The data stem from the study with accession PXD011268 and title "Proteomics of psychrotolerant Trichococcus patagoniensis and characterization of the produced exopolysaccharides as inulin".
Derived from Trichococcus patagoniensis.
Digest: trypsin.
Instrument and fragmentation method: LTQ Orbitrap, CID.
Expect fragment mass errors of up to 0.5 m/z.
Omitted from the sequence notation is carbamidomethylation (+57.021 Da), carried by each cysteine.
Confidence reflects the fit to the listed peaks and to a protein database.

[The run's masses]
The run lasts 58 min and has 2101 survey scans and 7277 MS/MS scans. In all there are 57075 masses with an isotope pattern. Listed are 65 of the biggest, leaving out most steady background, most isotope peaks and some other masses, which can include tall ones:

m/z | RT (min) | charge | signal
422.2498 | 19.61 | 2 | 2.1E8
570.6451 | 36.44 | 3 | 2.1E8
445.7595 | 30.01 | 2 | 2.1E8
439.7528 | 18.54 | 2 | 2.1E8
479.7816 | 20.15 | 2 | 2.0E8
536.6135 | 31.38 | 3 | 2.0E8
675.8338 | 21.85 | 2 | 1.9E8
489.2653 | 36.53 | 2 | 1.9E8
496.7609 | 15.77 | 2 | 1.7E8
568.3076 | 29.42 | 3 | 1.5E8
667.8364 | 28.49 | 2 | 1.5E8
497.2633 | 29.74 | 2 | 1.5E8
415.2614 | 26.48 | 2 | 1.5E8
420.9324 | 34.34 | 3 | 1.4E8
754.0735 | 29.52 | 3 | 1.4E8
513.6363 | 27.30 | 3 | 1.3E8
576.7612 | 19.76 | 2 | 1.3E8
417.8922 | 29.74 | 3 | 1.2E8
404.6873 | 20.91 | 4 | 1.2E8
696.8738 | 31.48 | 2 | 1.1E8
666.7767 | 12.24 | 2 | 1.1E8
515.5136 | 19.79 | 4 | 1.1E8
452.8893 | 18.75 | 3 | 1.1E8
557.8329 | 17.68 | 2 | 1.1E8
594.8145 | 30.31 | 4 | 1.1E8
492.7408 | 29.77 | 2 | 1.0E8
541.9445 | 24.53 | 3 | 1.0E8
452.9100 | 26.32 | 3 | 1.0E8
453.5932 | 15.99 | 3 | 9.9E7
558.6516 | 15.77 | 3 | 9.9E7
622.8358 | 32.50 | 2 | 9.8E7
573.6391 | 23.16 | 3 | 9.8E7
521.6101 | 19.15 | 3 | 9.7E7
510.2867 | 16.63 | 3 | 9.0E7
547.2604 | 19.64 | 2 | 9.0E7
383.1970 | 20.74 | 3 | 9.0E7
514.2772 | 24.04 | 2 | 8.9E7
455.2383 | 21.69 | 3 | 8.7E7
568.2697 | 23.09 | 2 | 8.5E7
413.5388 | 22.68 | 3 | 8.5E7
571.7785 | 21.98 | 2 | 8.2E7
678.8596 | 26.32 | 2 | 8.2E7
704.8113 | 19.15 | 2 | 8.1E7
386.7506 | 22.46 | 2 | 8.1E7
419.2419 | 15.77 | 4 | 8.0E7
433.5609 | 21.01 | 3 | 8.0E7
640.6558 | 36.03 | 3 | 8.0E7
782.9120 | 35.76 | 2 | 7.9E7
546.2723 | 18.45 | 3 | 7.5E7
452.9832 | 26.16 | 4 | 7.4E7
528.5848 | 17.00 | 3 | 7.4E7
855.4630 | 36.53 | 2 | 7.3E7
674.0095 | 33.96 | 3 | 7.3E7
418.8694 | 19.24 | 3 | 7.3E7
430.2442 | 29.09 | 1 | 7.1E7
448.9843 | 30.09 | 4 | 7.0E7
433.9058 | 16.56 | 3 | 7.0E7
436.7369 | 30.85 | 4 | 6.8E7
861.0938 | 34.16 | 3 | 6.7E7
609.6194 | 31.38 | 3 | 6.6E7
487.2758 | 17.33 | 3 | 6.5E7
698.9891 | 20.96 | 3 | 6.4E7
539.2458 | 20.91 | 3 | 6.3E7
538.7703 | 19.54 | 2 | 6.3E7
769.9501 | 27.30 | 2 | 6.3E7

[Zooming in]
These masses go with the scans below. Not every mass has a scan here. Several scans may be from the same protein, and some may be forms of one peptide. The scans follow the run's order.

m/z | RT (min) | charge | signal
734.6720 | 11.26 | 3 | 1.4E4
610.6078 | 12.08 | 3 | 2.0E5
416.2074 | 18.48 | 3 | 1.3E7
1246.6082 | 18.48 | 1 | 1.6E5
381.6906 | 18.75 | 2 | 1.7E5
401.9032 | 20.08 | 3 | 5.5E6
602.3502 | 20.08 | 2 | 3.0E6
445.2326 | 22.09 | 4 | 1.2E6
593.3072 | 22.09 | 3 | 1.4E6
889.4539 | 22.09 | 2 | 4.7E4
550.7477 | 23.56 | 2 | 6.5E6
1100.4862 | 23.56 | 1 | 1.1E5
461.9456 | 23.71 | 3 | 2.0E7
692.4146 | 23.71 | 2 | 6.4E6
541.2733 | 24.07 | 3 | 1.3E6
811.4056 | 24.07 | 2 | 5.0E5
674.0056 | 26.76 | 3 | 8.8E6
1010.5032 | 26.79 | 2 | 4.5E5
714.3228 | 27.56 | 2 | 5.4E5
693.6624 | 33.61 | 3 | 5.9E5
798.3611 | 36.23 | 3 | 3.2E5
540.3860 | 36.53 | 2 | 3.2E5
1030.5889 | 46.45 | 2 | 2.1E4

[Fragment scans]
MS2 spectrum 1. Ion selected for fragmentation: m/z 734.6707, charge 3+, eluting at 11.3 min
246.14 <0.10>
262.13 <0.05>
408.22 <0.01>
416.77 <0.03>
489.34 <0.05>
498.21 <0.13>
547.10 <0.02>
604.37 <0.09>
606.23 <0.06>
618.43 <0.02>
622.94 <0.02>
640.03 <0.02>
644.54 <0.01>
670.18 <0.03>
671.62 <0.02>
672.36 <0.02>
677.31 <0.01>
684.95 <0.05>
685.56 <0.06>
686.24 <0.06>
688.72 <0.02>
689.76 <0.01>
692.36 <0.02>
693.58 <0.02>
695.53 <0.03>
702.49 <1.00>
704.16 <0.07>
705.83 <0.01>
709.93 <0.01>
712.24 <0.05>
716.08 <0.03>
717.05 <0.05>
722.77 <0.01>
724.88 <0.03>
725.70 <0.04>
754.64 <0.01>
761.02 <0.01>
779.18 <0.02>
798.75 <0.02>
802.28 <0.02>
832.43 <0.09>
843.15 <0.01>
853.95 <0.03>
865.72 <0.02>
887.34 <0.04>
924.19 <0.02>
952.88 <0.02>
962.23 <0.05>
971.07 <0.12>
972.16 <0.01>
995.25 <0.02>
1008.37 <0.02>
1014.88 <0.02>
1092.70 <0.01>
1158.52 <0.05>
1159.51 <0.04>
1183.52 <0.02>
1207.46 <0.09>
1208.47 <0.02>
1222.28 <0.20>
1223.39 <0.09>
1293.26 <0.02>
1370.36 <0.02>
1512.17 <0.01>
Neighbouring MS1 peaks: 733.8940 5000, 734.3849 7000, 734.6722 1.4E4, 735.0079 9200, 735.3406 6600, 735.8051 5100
Hits:
- SGKRPGGYCEDYPESKESR [90%]
Protein: PepF/M3 family oligoendopeptidase (C8U37_109111, A0A2T5IKJ4)
Annotation: 262.13 -> y2 +SR, 606.23 -> y5 +SKE, 832.43 -> y7 +PE, 416.77 -> y7^2, 887.34 -> y15^2, 1207.46 -> b11, 604.37 -> b11^2, 1370.36 -> b12 +Y, 798.75 -> b14^2 +PE, 971.07 -> b17^2 +SKE, 498.21 -> y8^2 or a5, 1208.47 -> b11+i

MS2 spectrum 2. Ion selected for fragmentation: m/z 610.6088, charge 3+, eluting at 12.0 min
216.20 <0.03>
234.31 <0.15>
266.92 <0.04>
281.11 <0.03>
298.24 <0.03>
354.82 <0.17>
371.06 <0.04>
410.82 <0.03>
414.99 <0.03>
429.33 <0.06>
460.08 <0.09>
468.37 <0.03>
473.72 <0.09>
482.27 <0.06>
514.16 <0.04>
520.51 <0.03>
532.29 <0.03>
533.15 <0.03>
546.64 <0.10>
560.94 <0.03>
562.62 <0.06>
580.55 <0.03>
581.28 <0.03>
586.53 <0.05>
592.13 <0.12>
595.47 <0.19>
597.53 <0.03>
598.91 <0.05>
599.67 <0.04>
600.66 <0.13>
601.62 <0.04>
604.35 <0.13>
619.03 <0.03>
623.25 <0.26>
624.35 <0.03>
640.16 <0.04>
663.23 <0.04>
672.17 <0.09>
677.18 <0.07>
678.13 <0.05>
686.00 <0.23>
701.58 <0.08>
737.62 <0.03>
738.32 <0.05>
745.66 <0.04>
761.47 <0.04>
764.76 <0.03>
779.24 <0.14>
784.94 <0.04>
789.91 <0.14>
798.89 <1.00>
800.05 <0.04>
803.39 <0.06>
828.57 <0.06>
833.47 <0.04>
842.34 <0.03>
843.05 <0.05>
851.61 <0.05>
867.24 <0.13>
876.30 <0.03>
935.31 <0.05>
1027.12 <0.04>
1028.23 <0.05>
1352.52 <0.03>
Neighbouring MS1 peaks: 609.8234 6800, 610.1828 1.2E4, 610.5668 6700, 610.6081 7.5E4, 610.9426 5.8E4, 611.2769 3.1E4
Relative to scan 1, this peptide measures about 372.19 Da lighter. Recurring here: that scan's b11^2 and b14^2. Moved by the same mass: that scan's y5 to 234.31 (y2 here), y7 to 460.08 (y4 here).
Hits:
- SGKRPGGYCEDYPESK [99%]
Protein: PepF/M3 family oligoendopeptidase (C8U37_109111, A0A2T5IKJ4)
Annotation: 234.31 -> y2 +SK, 460.08 -> y4 +PE, 623.25 -> y5 +Y, 738.32 -> y6 +D, 867.24 -> y7 +E, 779.24 -> y13^2, 429.33 -> b4, 803.39 -> b8, 482.27 -> b9^2 +C, 546.64 -> b10^2 +E, 604.35 -> b11^2 +D, 686.00 -> b12^2 +Y, 798.89 -> b14^2 +PE, 842.34 -> b15^2 +S, 1352.52 -> b12-H2O, 789.91 -> b14-H2O^2, 473.72 -> b9-NH3^2 or b9-H2O^2, 595.47 -> b11-H2O^2 or y9^2

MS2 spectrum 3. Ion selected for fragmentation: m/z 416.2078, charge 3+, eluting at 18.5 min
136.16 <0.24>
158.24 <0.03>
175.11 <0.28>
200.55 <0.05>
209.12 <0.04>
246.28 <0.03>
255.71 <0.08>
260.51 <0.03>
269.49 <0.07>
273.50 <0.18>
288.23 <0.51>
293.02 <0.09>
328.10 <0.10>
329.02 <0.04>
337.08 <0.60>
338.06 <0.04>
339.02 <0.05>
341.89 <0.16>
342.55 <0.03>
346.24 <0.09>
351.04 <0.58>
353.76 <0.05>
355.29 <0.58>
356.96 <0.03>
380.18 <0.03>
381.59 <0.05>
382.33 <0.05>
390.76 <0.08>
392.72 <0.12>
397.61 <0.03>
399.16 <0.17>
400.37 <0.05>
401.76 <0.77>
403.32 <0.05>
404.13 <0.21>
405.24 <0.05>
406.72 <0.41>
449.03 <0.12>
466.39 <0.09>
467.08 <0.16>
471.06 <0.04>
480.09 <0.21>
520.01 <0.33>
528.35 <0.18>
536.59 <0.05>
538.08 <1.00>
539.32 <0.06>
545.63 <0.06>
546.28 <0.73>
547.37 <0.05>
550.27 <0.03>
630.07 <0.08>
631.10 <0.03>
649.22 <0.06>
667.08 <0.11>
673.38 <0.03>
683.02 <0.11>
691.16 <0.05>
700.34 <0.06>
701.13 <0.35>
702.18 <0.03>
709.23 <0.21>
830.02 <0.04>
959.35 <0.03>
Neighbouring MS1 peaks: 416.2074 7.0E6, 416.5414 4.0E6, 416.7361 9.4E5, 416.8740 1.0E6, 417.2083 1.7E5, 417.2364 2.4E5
Hits:
- EHTVAYEELR [99%]
Protein: Isoleucine--tRNA ligase (ileS, A0A2T5IR36)
Annotation: 175.11 -> y1 +R, 288.23 -> y2 +L, 209.12 -> y3^2 +E, 546.28 -> y4 +E, 273.50 -> y4^2, 709.23 -> y5 +Y, 355.29 -> y5^2, 390.76 -> y6^2 +A, 467.08 -> b4, 538.08 -> b5 +A, 269.49 -> b5^2, 701.13 -> b6 +Y, 351.04 -> b6^2, 959.35 -> b8 +EE, 480.09 -> b8^2, 536.59 -> b9^2 +L, 399.16 -> y3-H2O, 346.24 -> y5-H2O^2, 449.03 -> b4-H2O, 406.72 -> b7-H2O^2, 136.16 -> immonium Y, 547.37 -> y4+i, 702.18 -> b6+i

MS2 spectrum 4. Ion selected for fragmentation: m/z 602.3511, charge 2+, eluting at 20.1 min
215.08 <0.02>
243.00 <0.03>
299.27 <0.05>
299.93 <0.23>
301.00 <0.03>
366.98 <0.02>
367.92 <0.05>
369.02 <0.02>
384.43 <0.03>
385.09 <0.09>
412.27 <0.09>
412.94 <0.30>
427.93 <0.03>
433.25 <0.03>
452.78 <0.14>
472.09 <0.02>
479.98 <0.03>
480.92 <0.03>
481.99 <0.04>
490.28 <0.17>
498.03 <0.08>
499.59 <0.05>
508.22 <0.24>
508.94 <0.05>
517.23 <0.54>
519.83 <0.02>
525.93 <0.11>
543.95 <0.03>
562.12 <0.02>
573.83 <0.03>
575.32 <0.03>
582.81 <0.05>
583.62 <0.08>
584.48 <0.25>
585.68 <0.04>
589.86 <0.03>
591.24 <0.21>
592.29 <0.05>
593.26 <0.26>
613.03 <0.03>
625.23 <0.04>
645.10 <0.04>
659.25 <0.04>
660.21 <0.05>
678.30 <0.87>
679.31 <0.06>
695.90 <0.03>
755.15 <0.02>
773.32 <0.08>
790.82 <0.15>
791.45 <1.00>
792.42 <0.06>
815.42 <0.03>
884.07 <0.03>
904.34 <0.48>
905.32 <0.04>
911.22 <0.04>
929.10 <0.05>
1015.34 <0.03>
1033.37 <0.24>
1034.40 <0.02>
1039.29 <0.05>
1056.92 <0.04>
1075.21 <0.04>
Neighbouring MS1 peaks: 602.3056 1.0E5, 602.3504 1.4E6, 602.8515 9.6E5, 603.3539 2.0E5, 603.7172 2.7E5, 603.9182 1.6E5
Hits:
- GIEIISTGGTKK [99%]
Protein: Bifunctional purine biosynthesis protein PurH (purH, A0A2T5III6)
Annotation: 433.25 -> y4, 490.28 -> y5 +G, 591.24 -> y6 +T, 678.30 -> y7 +S, 791.45 -> y8 +I, 904.34 -> y9 +I, 452.78 -> y9^2, 1033.37 -> y10 +E, 517.23 -> y10^2, 299.93 -> b3 +GIE, 412.94 -> b4 +I, 525.93 -> b5 +I, 613.03 -> b6 +S, 472.09 -> y5-H2O, 660.21 -> y7-H2O, 773.32 -> y8-H2O, 1015.34 -> y10-H2O, 508.22 -> b5-H2O, 911.22 -> b10-H2O, 385.09 -> a4, 593.26 -> precursor-H2O^2, 592.29 -> y6+i, 679.31 -> y7+i, 792.42 -> y8+i, 905.32 -> y9+i, 1034.40 -> y10+i

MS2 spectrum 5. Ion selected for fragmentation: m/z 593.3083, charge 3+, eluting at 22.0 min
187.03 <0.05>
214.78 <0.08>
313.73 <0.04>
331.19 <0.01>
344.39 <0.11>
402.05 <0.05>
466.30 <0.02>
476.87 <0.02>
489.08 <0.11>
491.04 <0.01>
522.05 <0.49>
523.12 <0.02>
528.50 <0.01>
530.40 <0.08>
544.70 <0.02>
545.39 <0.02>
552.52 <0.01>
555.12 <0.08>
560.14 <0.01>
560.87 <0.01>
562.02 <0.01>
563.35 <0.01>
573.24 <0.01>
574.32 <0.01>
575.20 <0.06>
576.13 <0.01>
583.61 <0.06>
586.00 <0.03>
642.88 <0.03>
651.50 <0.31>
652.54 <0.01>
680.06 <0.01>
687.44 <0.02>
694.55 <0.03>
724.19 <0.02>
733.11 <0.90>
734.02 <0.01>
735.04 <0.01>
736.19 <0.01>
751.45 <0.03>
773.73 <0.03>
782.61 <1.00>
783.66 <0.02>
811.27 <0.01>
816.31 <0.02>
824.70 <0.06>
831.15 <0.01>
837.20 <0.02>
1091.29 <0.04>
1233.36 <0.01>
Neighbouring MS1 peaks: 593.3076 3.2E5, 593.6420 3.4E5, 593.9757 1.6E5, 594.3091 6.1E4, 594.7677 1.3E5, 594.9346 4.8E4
Hits:
- DVVYIEKEDNLERR [99%]
Protein: Isoleucine--tRNA ligase (ileS, A0A2T5IR36)
Annotation: 344.39 -> y5^2, 530.40 -> y8^2 +KED, 651.50 -> y10^2 +IE, 733.11 -> y11^2 +Y, 782.61 -> y12^2 +V, 522.05 -> y12^3, 214.78 -> b2 +DV, 476.87 -> b4 +VY, 1091.29 -> b9, 187.03 -> a2, 489.08 -> b8^2 or y11^3, 555.12 -> y4-H2O or y13^3

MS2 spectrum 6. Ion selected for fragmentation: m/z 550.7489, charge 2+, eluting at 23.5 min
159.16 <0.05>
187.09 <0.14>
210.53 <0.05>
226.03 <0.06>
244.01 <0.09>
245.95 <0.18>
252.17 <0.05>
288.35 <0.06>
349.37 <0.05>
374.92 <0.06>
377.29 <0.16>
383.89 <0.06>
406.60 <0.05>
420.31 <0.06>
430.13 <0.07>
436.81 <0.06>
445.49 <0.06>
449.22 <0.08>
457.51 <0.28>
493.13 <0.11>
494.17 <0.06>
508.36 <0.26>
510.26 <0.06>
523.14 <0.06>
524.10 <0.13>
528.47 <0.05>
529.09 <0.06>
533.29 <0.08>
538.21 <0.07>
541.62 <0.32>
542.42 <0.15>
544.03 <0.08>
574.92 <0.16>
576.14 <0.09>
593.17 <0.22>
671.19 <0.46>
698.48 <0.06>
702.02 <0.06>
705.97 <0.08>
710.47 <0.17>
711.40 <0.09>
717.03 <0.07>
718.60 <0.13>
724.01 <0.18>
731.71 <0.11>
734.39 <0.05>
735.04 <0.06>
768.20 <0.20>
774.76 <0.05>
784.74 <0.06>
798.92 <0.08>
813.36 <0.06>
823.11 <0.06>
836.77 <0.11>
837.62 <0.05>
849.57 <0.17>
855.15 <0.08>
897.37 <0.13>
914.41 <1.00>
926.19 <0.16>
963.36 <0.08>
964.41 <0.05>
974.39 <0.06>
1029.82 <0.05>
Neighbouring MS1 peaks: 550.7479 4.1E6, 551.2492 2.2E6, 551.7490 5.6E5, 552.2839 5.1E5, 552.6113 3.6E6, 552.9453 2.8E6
Hits:
- SVDQYMMAR [99%]
Protein: Isoleucine--tRNA ligase (ileS, A0A2T5IR36)
Annotation: 245.95 -> y2 +AR, 377.29 -> y3 +M, 508.36 -> y4 +M, 671.19 -> y5 +Y, 914.41 -> y7 +DQ, 187.09 -> b2 +SV, 430.13 -> b4 +DQ, 593.17 -> b5 +Y, 724.01 -> b6 +M, 855.15 -> b7 +M, 926.19 -> b8 +A, 897.37 -> y7-NH3, 159.16 -> a2, 541.62 -> precursor-H2O^2

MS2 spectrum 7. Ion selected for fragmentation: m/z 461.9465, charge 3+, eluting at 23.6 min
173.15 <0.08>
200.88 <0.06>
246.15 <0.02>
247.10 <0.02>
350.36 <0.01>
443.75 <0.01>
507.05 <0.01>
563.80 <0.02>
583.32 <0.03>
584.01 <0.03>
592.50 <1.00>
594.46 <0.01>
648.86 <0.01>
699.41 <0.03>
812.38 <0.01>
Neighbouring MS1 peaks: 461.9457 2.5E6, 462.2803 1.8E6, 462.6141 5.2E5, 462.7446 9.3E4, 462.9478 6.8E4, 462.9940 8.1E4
Hits:
- SLGNTVLPEKVVK [99%]
Protein: Isoleucine--tRNA ligase (ileS, A0A2T5IR36)
Annotation: 246.15 -> y2 +VK, 699.41 -> y6, 812.38 -> y7 +L, 592.50 -> y11^2, 200.88 -> b2 +SL, 583.32 -> y11-H2O^2, 173.15 -> a2 or y3^2

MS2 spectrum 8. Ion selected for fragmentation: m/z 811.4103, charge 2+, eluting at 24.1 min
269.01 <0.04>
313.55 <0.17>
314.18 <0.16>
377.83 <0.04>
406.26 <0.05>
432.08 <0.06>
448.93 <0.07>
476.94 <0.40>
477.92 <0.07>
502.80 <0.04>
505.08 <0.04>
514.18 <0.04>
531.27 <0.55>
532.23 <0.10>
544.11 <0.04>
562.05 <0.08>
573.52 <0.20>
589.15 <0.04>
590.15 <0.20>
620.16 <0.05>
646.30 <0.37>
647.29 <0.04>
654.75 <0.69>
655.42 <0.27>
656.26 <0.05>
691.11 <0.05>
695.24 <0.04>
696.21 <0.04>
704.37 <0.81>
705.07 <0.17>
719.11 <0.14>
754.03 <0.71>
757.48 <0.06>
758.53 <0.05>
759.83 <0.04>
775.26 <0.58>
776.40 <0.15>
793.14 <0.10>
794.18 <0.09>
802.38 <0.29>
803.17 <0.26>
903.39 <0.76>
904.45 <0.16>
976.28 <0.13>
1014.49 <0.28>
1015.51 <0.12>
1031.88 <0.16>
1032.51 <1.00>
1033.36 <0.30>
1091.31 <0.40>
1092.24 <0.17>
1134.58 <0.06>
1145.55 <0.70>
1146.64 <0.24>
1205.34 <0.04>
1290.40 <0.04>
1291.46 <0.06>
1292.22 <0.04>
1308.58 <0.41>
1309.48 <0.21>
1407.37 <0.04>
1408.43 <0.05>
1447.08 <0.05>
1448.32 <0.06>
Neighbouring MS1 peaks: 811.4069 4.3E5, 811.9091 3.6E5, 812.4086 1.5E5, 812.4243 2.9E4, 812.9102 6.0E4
Compared with scan 5, this peptide measures about 156.10 Da lighter. Shifted by that mass, divided by the ion's charge: scan 5's y10^2 to 573.52 (y9^2 here), y11^2 to 654.75 (y10^2 here), y12^2 to 704.37 (y11^2 here).
Hits:
- DVVYIEKEDNLER [99%]
Protein: Isoleucine--tRNA ligase (ileS, A0A2T5IR36)
Annotation: 531.27 -> y4, 646.30 -> y5 +D, 775.26 -> y6 +E, 903.39 -> y7 +K, 1032.51 -> y8 +E, 1145.55 -> y9 +I, 573.52 -> y9^2, 1308.58 -> y10 +Y, 654.75 -> y10^2, 704.37 -> y11^2 +V, 754.03 -> y12^2 +V, 314.18 -> b3 +DVV, 590.15 -> b5 +YI, 514.18 -> y4-NH3, 1014.49 -> y8-H2O, 1291.46 -> y10-NH3, 802.38 -> precursor-H2O^2, 532.23 -> y4+i, 647.29 -> y5+i, 776.40 -> y6+i, 904.45 -> y7+i, 1015.51 -> y8-H2O+i, 1033.36 -> y8+i, 1146.64 -> y9+i, 1309.48 -> y10+i

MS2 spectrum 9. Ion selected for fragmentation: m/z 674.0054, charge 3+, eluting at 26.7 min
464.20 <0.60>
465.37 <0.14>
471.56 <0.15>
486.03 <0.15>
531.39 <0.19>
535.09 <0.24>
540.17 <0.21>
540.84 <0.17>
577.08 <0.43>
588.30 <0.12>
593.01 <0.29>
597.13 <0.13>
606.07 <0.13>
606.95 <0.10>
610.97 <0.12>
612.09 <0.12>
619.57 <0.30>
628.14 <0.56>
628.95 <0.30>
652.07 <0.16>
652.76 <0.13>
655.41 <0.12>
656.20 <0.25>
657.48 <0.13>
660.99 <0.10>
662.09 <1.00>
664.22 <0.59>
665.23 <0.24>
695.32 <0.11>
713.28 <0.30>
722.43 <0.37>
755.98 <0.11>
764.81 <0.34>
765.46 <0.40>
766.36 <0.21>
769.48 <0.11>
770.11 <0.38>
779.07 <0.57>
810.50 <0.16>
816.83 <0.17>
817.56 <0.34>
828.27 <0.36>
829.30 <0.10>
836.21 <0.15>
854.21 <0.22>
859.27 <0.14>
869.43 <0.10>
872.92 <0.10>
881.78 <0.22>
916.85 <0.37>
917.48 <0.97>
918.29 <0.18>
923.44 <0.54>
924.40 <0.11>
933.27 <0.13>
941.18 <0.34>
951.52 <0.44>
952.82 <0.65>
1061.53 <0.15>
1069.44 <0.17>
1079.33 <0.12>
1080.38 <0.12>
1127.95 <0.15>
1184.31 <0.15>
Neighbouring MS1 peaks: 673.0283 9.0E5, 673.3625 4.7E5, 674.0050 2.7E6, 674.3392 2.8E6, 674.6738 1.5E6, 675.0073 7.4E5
Hits:
- AIKEEVGTIQDATSLCER [99%]
Protein: Isoleucine--tRNA ligase (ileS, A0A2T5IR36)
Annotation: 464.20 -> y3 +CER, 577.08 -> y4 +L, 664.22 -> y5 +S, 765.46 -> y6 +T, 836.21 -> y7 +A, 951.52 -> y8 +D, 1079.33 -> y9 +Q, 540.17 -> y9^2, 854.21 -> y15^2, 828.27 -> b8, 471.56 -> b9^2 +I, 1069.44 -> b10 +Q, 593.01 -> b11^2 +D, 628.14 -> b12^2 +A, 722.43 -> b14^2 +TS, 779.07 -> b15^2 +L, 923.44 -> b17^2 +CE, 465.37 -> y3+i, 665.23 -> y5+i, 766.36 -> y6+i, 829.30 -> b8+i

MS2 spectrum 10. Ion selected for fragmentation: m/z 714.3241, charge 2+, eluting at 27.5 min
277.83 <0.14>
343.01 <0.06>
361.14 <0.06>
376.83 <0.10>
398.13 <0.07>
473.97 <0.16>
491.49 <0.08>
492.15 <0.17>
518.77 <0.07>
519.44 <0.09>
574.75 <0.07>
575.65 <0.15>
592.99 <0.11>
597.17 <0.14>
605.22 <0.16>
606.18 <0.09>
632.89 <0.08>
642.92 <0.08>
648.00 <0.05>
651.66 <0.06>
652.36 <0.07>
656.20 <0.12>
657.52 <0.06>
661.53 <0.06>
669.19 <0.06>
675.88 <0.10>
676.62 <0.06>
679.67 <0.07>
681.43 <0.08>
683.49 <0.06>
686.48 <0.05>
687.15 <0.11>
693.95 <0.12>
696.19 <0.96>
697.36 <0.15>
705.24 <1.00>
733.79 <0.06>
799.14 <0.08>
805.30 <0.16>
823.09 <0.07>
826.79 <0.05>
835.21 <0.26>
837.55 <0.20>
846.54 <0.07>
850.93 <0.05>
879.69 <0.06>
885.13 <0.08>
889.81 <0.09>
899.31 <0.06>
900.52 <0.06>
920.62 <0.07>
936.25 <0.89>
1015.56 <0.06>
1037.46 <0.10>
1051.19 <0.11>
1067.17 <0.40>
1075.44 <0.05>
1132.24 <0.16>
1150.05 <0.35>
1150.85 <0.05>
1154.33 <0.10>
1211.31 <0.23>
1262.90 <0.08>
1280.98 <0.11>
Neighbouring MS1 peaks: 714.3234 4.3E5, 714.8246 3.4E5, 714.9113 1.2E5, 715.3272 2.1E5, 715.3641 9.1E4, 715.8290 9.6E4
Hits:
- DTGSMTTEDLVMK [99%]
Protein: PepF/M3 family oligoendopeptidase (C8U37_109111, A0A2T5IKJ4)
Annotation: 277.83 -> y2 +MK, 376.83 -> y3 +V, 605.22 -> y5 +DL, 835.21 -> y7 +TE, 936.25 -> y8 +T, 1067.17 -> y9 +M, 1154.33 -> y10 +S, 1211.31 -> y11 +G, 492.15 -> b5, 592.99 -> b6 +T, 693.95 -> b7 +T, 823.09 -> b8 +E, 1051.19 -> b10 +DL, 1150.05 -> b11 +V, 597.17 -> y11-H2O^2, 343.01 -> b4-H2O, 473.97 -> b5-H2O, 1132.24 -> b11-H2O, 705.24 -> precursor-H2O^2

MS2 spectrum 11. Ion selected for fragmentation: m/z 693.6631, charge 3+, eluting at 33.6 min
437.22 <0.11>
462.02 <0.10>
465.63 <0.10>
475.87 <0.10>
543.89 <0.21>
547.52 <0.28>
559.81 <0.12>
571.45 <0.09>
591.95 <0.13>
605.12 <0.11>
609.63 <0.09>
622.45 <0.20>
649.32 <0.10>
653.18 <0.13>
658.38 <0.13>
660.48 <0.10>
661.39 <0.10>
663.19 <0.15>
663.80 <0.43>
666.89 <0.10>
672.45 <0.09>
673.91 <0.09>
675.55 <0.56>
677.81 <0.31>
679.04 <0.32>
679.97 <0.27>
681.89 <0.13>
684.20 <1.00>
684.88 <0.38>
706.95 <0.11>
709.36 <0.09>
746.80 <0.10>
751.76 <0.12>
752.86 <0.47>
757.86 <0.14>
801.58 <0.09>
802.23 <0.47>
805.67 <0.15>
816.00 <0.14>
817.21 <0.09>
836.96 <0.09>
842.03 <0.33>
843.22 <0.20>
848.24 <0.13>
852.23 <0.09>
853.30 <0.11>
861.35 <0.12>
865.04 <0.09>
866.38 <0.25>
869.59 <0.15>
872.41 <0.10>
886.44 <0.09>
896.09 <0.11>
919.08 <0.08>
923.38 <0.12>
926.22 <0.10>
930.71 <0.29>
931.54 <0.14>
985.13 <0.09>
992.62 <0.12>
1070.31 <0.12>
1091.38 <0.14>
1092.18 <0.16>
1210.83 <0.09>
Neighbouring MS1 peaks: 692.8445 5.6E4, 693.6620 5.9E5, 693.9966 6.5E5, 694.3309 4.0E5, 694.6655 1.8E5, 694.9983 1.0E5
Hits:
- CADIVRSEYPEALVQEEA [90%]
Protein: Isoleucine--tRNA ligase (ileS, A0A2T5IR36)
Annotation: 752.86 -> b13^2, 866.38 -> b15^2 +VQ, 802.23 -> b7 or b14^2

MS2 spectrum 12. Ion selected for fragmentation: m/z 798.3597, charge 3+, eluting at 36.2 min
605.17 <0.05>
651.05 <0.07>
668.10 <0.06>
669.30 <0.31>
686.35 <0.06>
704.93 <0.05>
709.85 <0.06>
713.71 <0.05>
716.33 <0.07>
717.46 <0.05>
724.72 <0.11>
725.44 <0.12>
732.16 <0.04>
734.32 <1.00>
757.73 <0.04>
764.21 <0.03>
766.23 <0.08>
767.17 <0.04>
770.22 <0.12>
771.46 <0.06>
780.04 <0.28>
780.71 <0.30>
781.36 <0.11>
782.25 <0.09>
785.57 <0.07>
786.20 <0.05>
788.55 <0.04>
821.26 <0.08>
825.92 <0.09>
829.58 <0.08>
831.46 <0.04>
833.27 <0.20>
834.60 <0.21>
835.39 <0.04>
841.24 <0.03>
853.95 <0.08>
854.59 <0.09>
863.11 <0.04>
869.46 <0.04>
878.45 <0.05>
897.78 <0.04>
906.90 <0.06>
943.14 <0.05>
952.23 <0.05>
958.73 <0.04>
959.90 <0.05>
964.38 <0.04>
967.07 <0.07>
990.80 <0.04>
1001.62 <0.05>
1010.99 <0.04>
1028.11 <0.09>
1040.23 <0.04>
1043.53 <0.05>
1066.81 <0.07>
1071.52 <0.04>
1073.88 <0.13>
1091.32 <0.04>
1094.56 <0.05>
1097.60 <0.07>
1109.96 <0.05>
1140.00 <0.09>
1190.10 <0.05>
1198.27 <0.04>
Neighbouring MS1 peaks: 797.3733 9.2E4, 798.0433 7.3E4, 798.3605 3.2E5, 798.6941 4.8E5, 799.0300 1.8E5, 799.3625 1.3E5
Hits:
- AREDLTFPADM[Oxidation]YLEGSDQYR [99%]
Protein: Isoleucine--tRNA ligase (ileS, A0A2T5IR36)
Annotation: 725.44 -> y6, 780.71 -> y13^2, 686.35 -> b6, 833.27 -> b7 +F, 770.22 -> b13^2, 834.60 -> b14^2 +E, 669.30 -> b6-NH3, 825.92 -> b14-H2O^2, 854.59 -> y14^2 or b15-H2O^2

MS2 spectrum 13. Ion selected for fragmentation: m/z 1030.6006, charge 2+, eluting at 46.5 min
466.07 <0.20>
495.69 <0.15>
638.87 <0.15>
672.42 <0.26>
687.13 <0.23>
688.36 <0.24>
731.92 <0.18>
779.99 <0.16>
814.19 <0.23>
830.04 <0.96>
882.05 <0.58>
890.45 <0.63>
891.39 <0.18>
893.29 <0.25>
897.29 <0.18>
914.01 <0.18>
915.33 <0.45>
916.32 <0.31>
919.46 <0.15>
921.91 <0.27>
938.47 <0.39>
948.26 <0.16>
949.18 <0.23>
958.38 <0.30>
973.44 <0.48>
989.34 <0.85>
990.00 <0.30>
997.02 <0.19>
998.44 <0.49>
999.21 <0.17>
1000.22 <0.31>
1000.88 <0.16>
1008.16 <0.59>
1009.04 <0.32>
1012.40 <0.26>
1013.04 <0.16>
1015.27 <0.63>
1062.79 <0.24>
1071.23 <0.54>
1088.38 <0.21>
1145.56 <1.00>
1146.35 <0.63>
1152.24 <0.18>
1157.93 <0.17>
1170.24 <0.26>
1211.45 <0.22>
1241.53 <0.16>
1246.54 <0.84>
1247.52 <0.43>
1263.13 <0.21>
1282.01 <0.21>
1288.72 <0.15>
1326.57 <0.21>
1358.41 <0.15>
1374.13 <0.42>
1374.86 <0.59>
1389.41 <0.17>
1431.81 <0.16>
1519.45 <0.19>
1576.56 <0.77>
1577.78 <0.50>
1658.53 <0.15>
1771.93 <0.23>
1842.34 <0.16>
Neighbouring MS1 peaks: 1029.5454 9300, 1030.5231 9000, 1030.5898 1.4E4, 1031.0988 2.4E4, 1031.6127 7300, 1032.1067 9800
Hits:
- ALISVSDKTGVVAFAQALAAK [99%]
Protein: Bifunctional purine biosynthesis protein PurH (purH, A0A2T5III6)
Annotation: 672.42 -> y7, 890.45 -> y9 +AF, 989.34 -> y10 +V, 1088.38 -> y11 +V, 1145.56 -> y12 +G, 1246.54 -> y13 +T, 1374.86 -> y14 +K, 1576.56 -> y16 +SD, 882.05 -> y18^2 +SV, 938.47 -> y19^2 +I, 814.19 -> b8, 915.33 -> b9 +T, 1071.23 -> b11 +GV, 1241.53 -> b13 +VA, 830.04 -> b17^2, 1771.93 -> b18 +L, 921.91 -> b19^2 +A, 779.99 -> y16-H2O^2, 466.07 -> b5-H2O, 897.29 -> b9-H2O, 891.39 -> y9+i, 916.32 -> b9+i, 1247.52 -> y13+i

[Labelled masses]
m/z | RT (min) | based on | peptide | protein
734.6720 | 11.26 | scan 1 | SGKRPGGYCEDYPESKESR | PepF/M3 family oligoendopeptidase (A0A2T5IKJ4)
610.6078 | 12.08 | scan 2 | SGKRPGGYCEDYPESK | PepF/M3 family oligoendopeptidase (A0A2T5IKJ4)
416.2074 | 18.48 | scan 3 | EHTVAYEELR | ileS
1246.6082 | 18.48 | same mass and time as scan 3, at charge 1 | EHTVAYEELR | ileS
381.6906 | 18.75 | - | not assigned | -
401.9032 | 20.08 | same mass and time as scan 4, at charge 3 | GIEIISTGGTKK | purH
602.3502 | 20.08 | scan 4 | GIEIISTGGTKK | purH
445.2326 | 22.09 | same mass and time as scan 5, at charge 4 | DVVYIEKEDNLERR | ileS
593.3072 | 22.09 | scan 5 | DVVYIEKEDNLERR | ileS
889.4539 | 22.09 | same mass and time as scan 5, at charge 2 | DVVYIEKEDNLERR | ileS
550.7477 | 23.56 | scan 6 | SVDQYMMAR | ileS
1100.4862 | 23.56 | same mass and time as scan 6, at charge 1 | SVDQYMMAR | ileS
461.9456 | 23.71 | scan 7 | SLGNTVLPEKVVK | ileS
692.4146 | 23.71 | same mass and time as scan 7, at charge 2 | SLGNTVLPEKVVK | ileS
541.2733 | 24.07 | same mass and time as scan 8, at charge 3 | DVVYIEKEDNLER | ileS
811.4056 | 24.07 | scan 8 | DVVYIEKEDNLER | ileS
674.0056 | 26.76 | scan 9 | AIKEEVGTIQDATSLCER | ileS
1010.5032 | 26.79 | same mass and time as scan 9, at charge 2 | AIKEEVGTIQDATSLCER | ileS
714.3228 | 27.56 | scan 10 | DTGSMTTEDLVMK | PepF/M3 family oligoendopeptidase (A0A2T5IKJ4)
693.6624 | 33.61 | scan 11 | CADIVRSEYPEALVQEEA | ileS
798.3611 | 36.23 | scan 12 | AREDLTFPADM[Oxidation]YLEGSDQYR | ileS
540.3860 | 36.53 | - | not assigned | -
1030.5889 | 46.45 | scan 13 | ALISVSDKTGVVAFAQALAAK | purH

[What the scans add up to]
- Scans 1, 2 and 10: 3 peptides of PepF/M3 family oligoendopeptidase (C8U37_109111, A0A2T5IKJ4). These scans cover residues 355-373 and 556-568 of its 602 residues.
- Scans 3, 5, 6, 7, 8, 9, 11 and 12: 8 peptides of Isoleucine--tRNA ligase (ileS, A0A2T5IR36). These scans cover residues 539-558, 597-609, 664-682, 724-737 and 891-926 of its 926 residues.
- Scans 4 and 13: 2 peptides of Bifunctional purine biosynthesis protein PurH (purH, A0A2T5III6). These scans cover residues 4-36 of its 513 residues.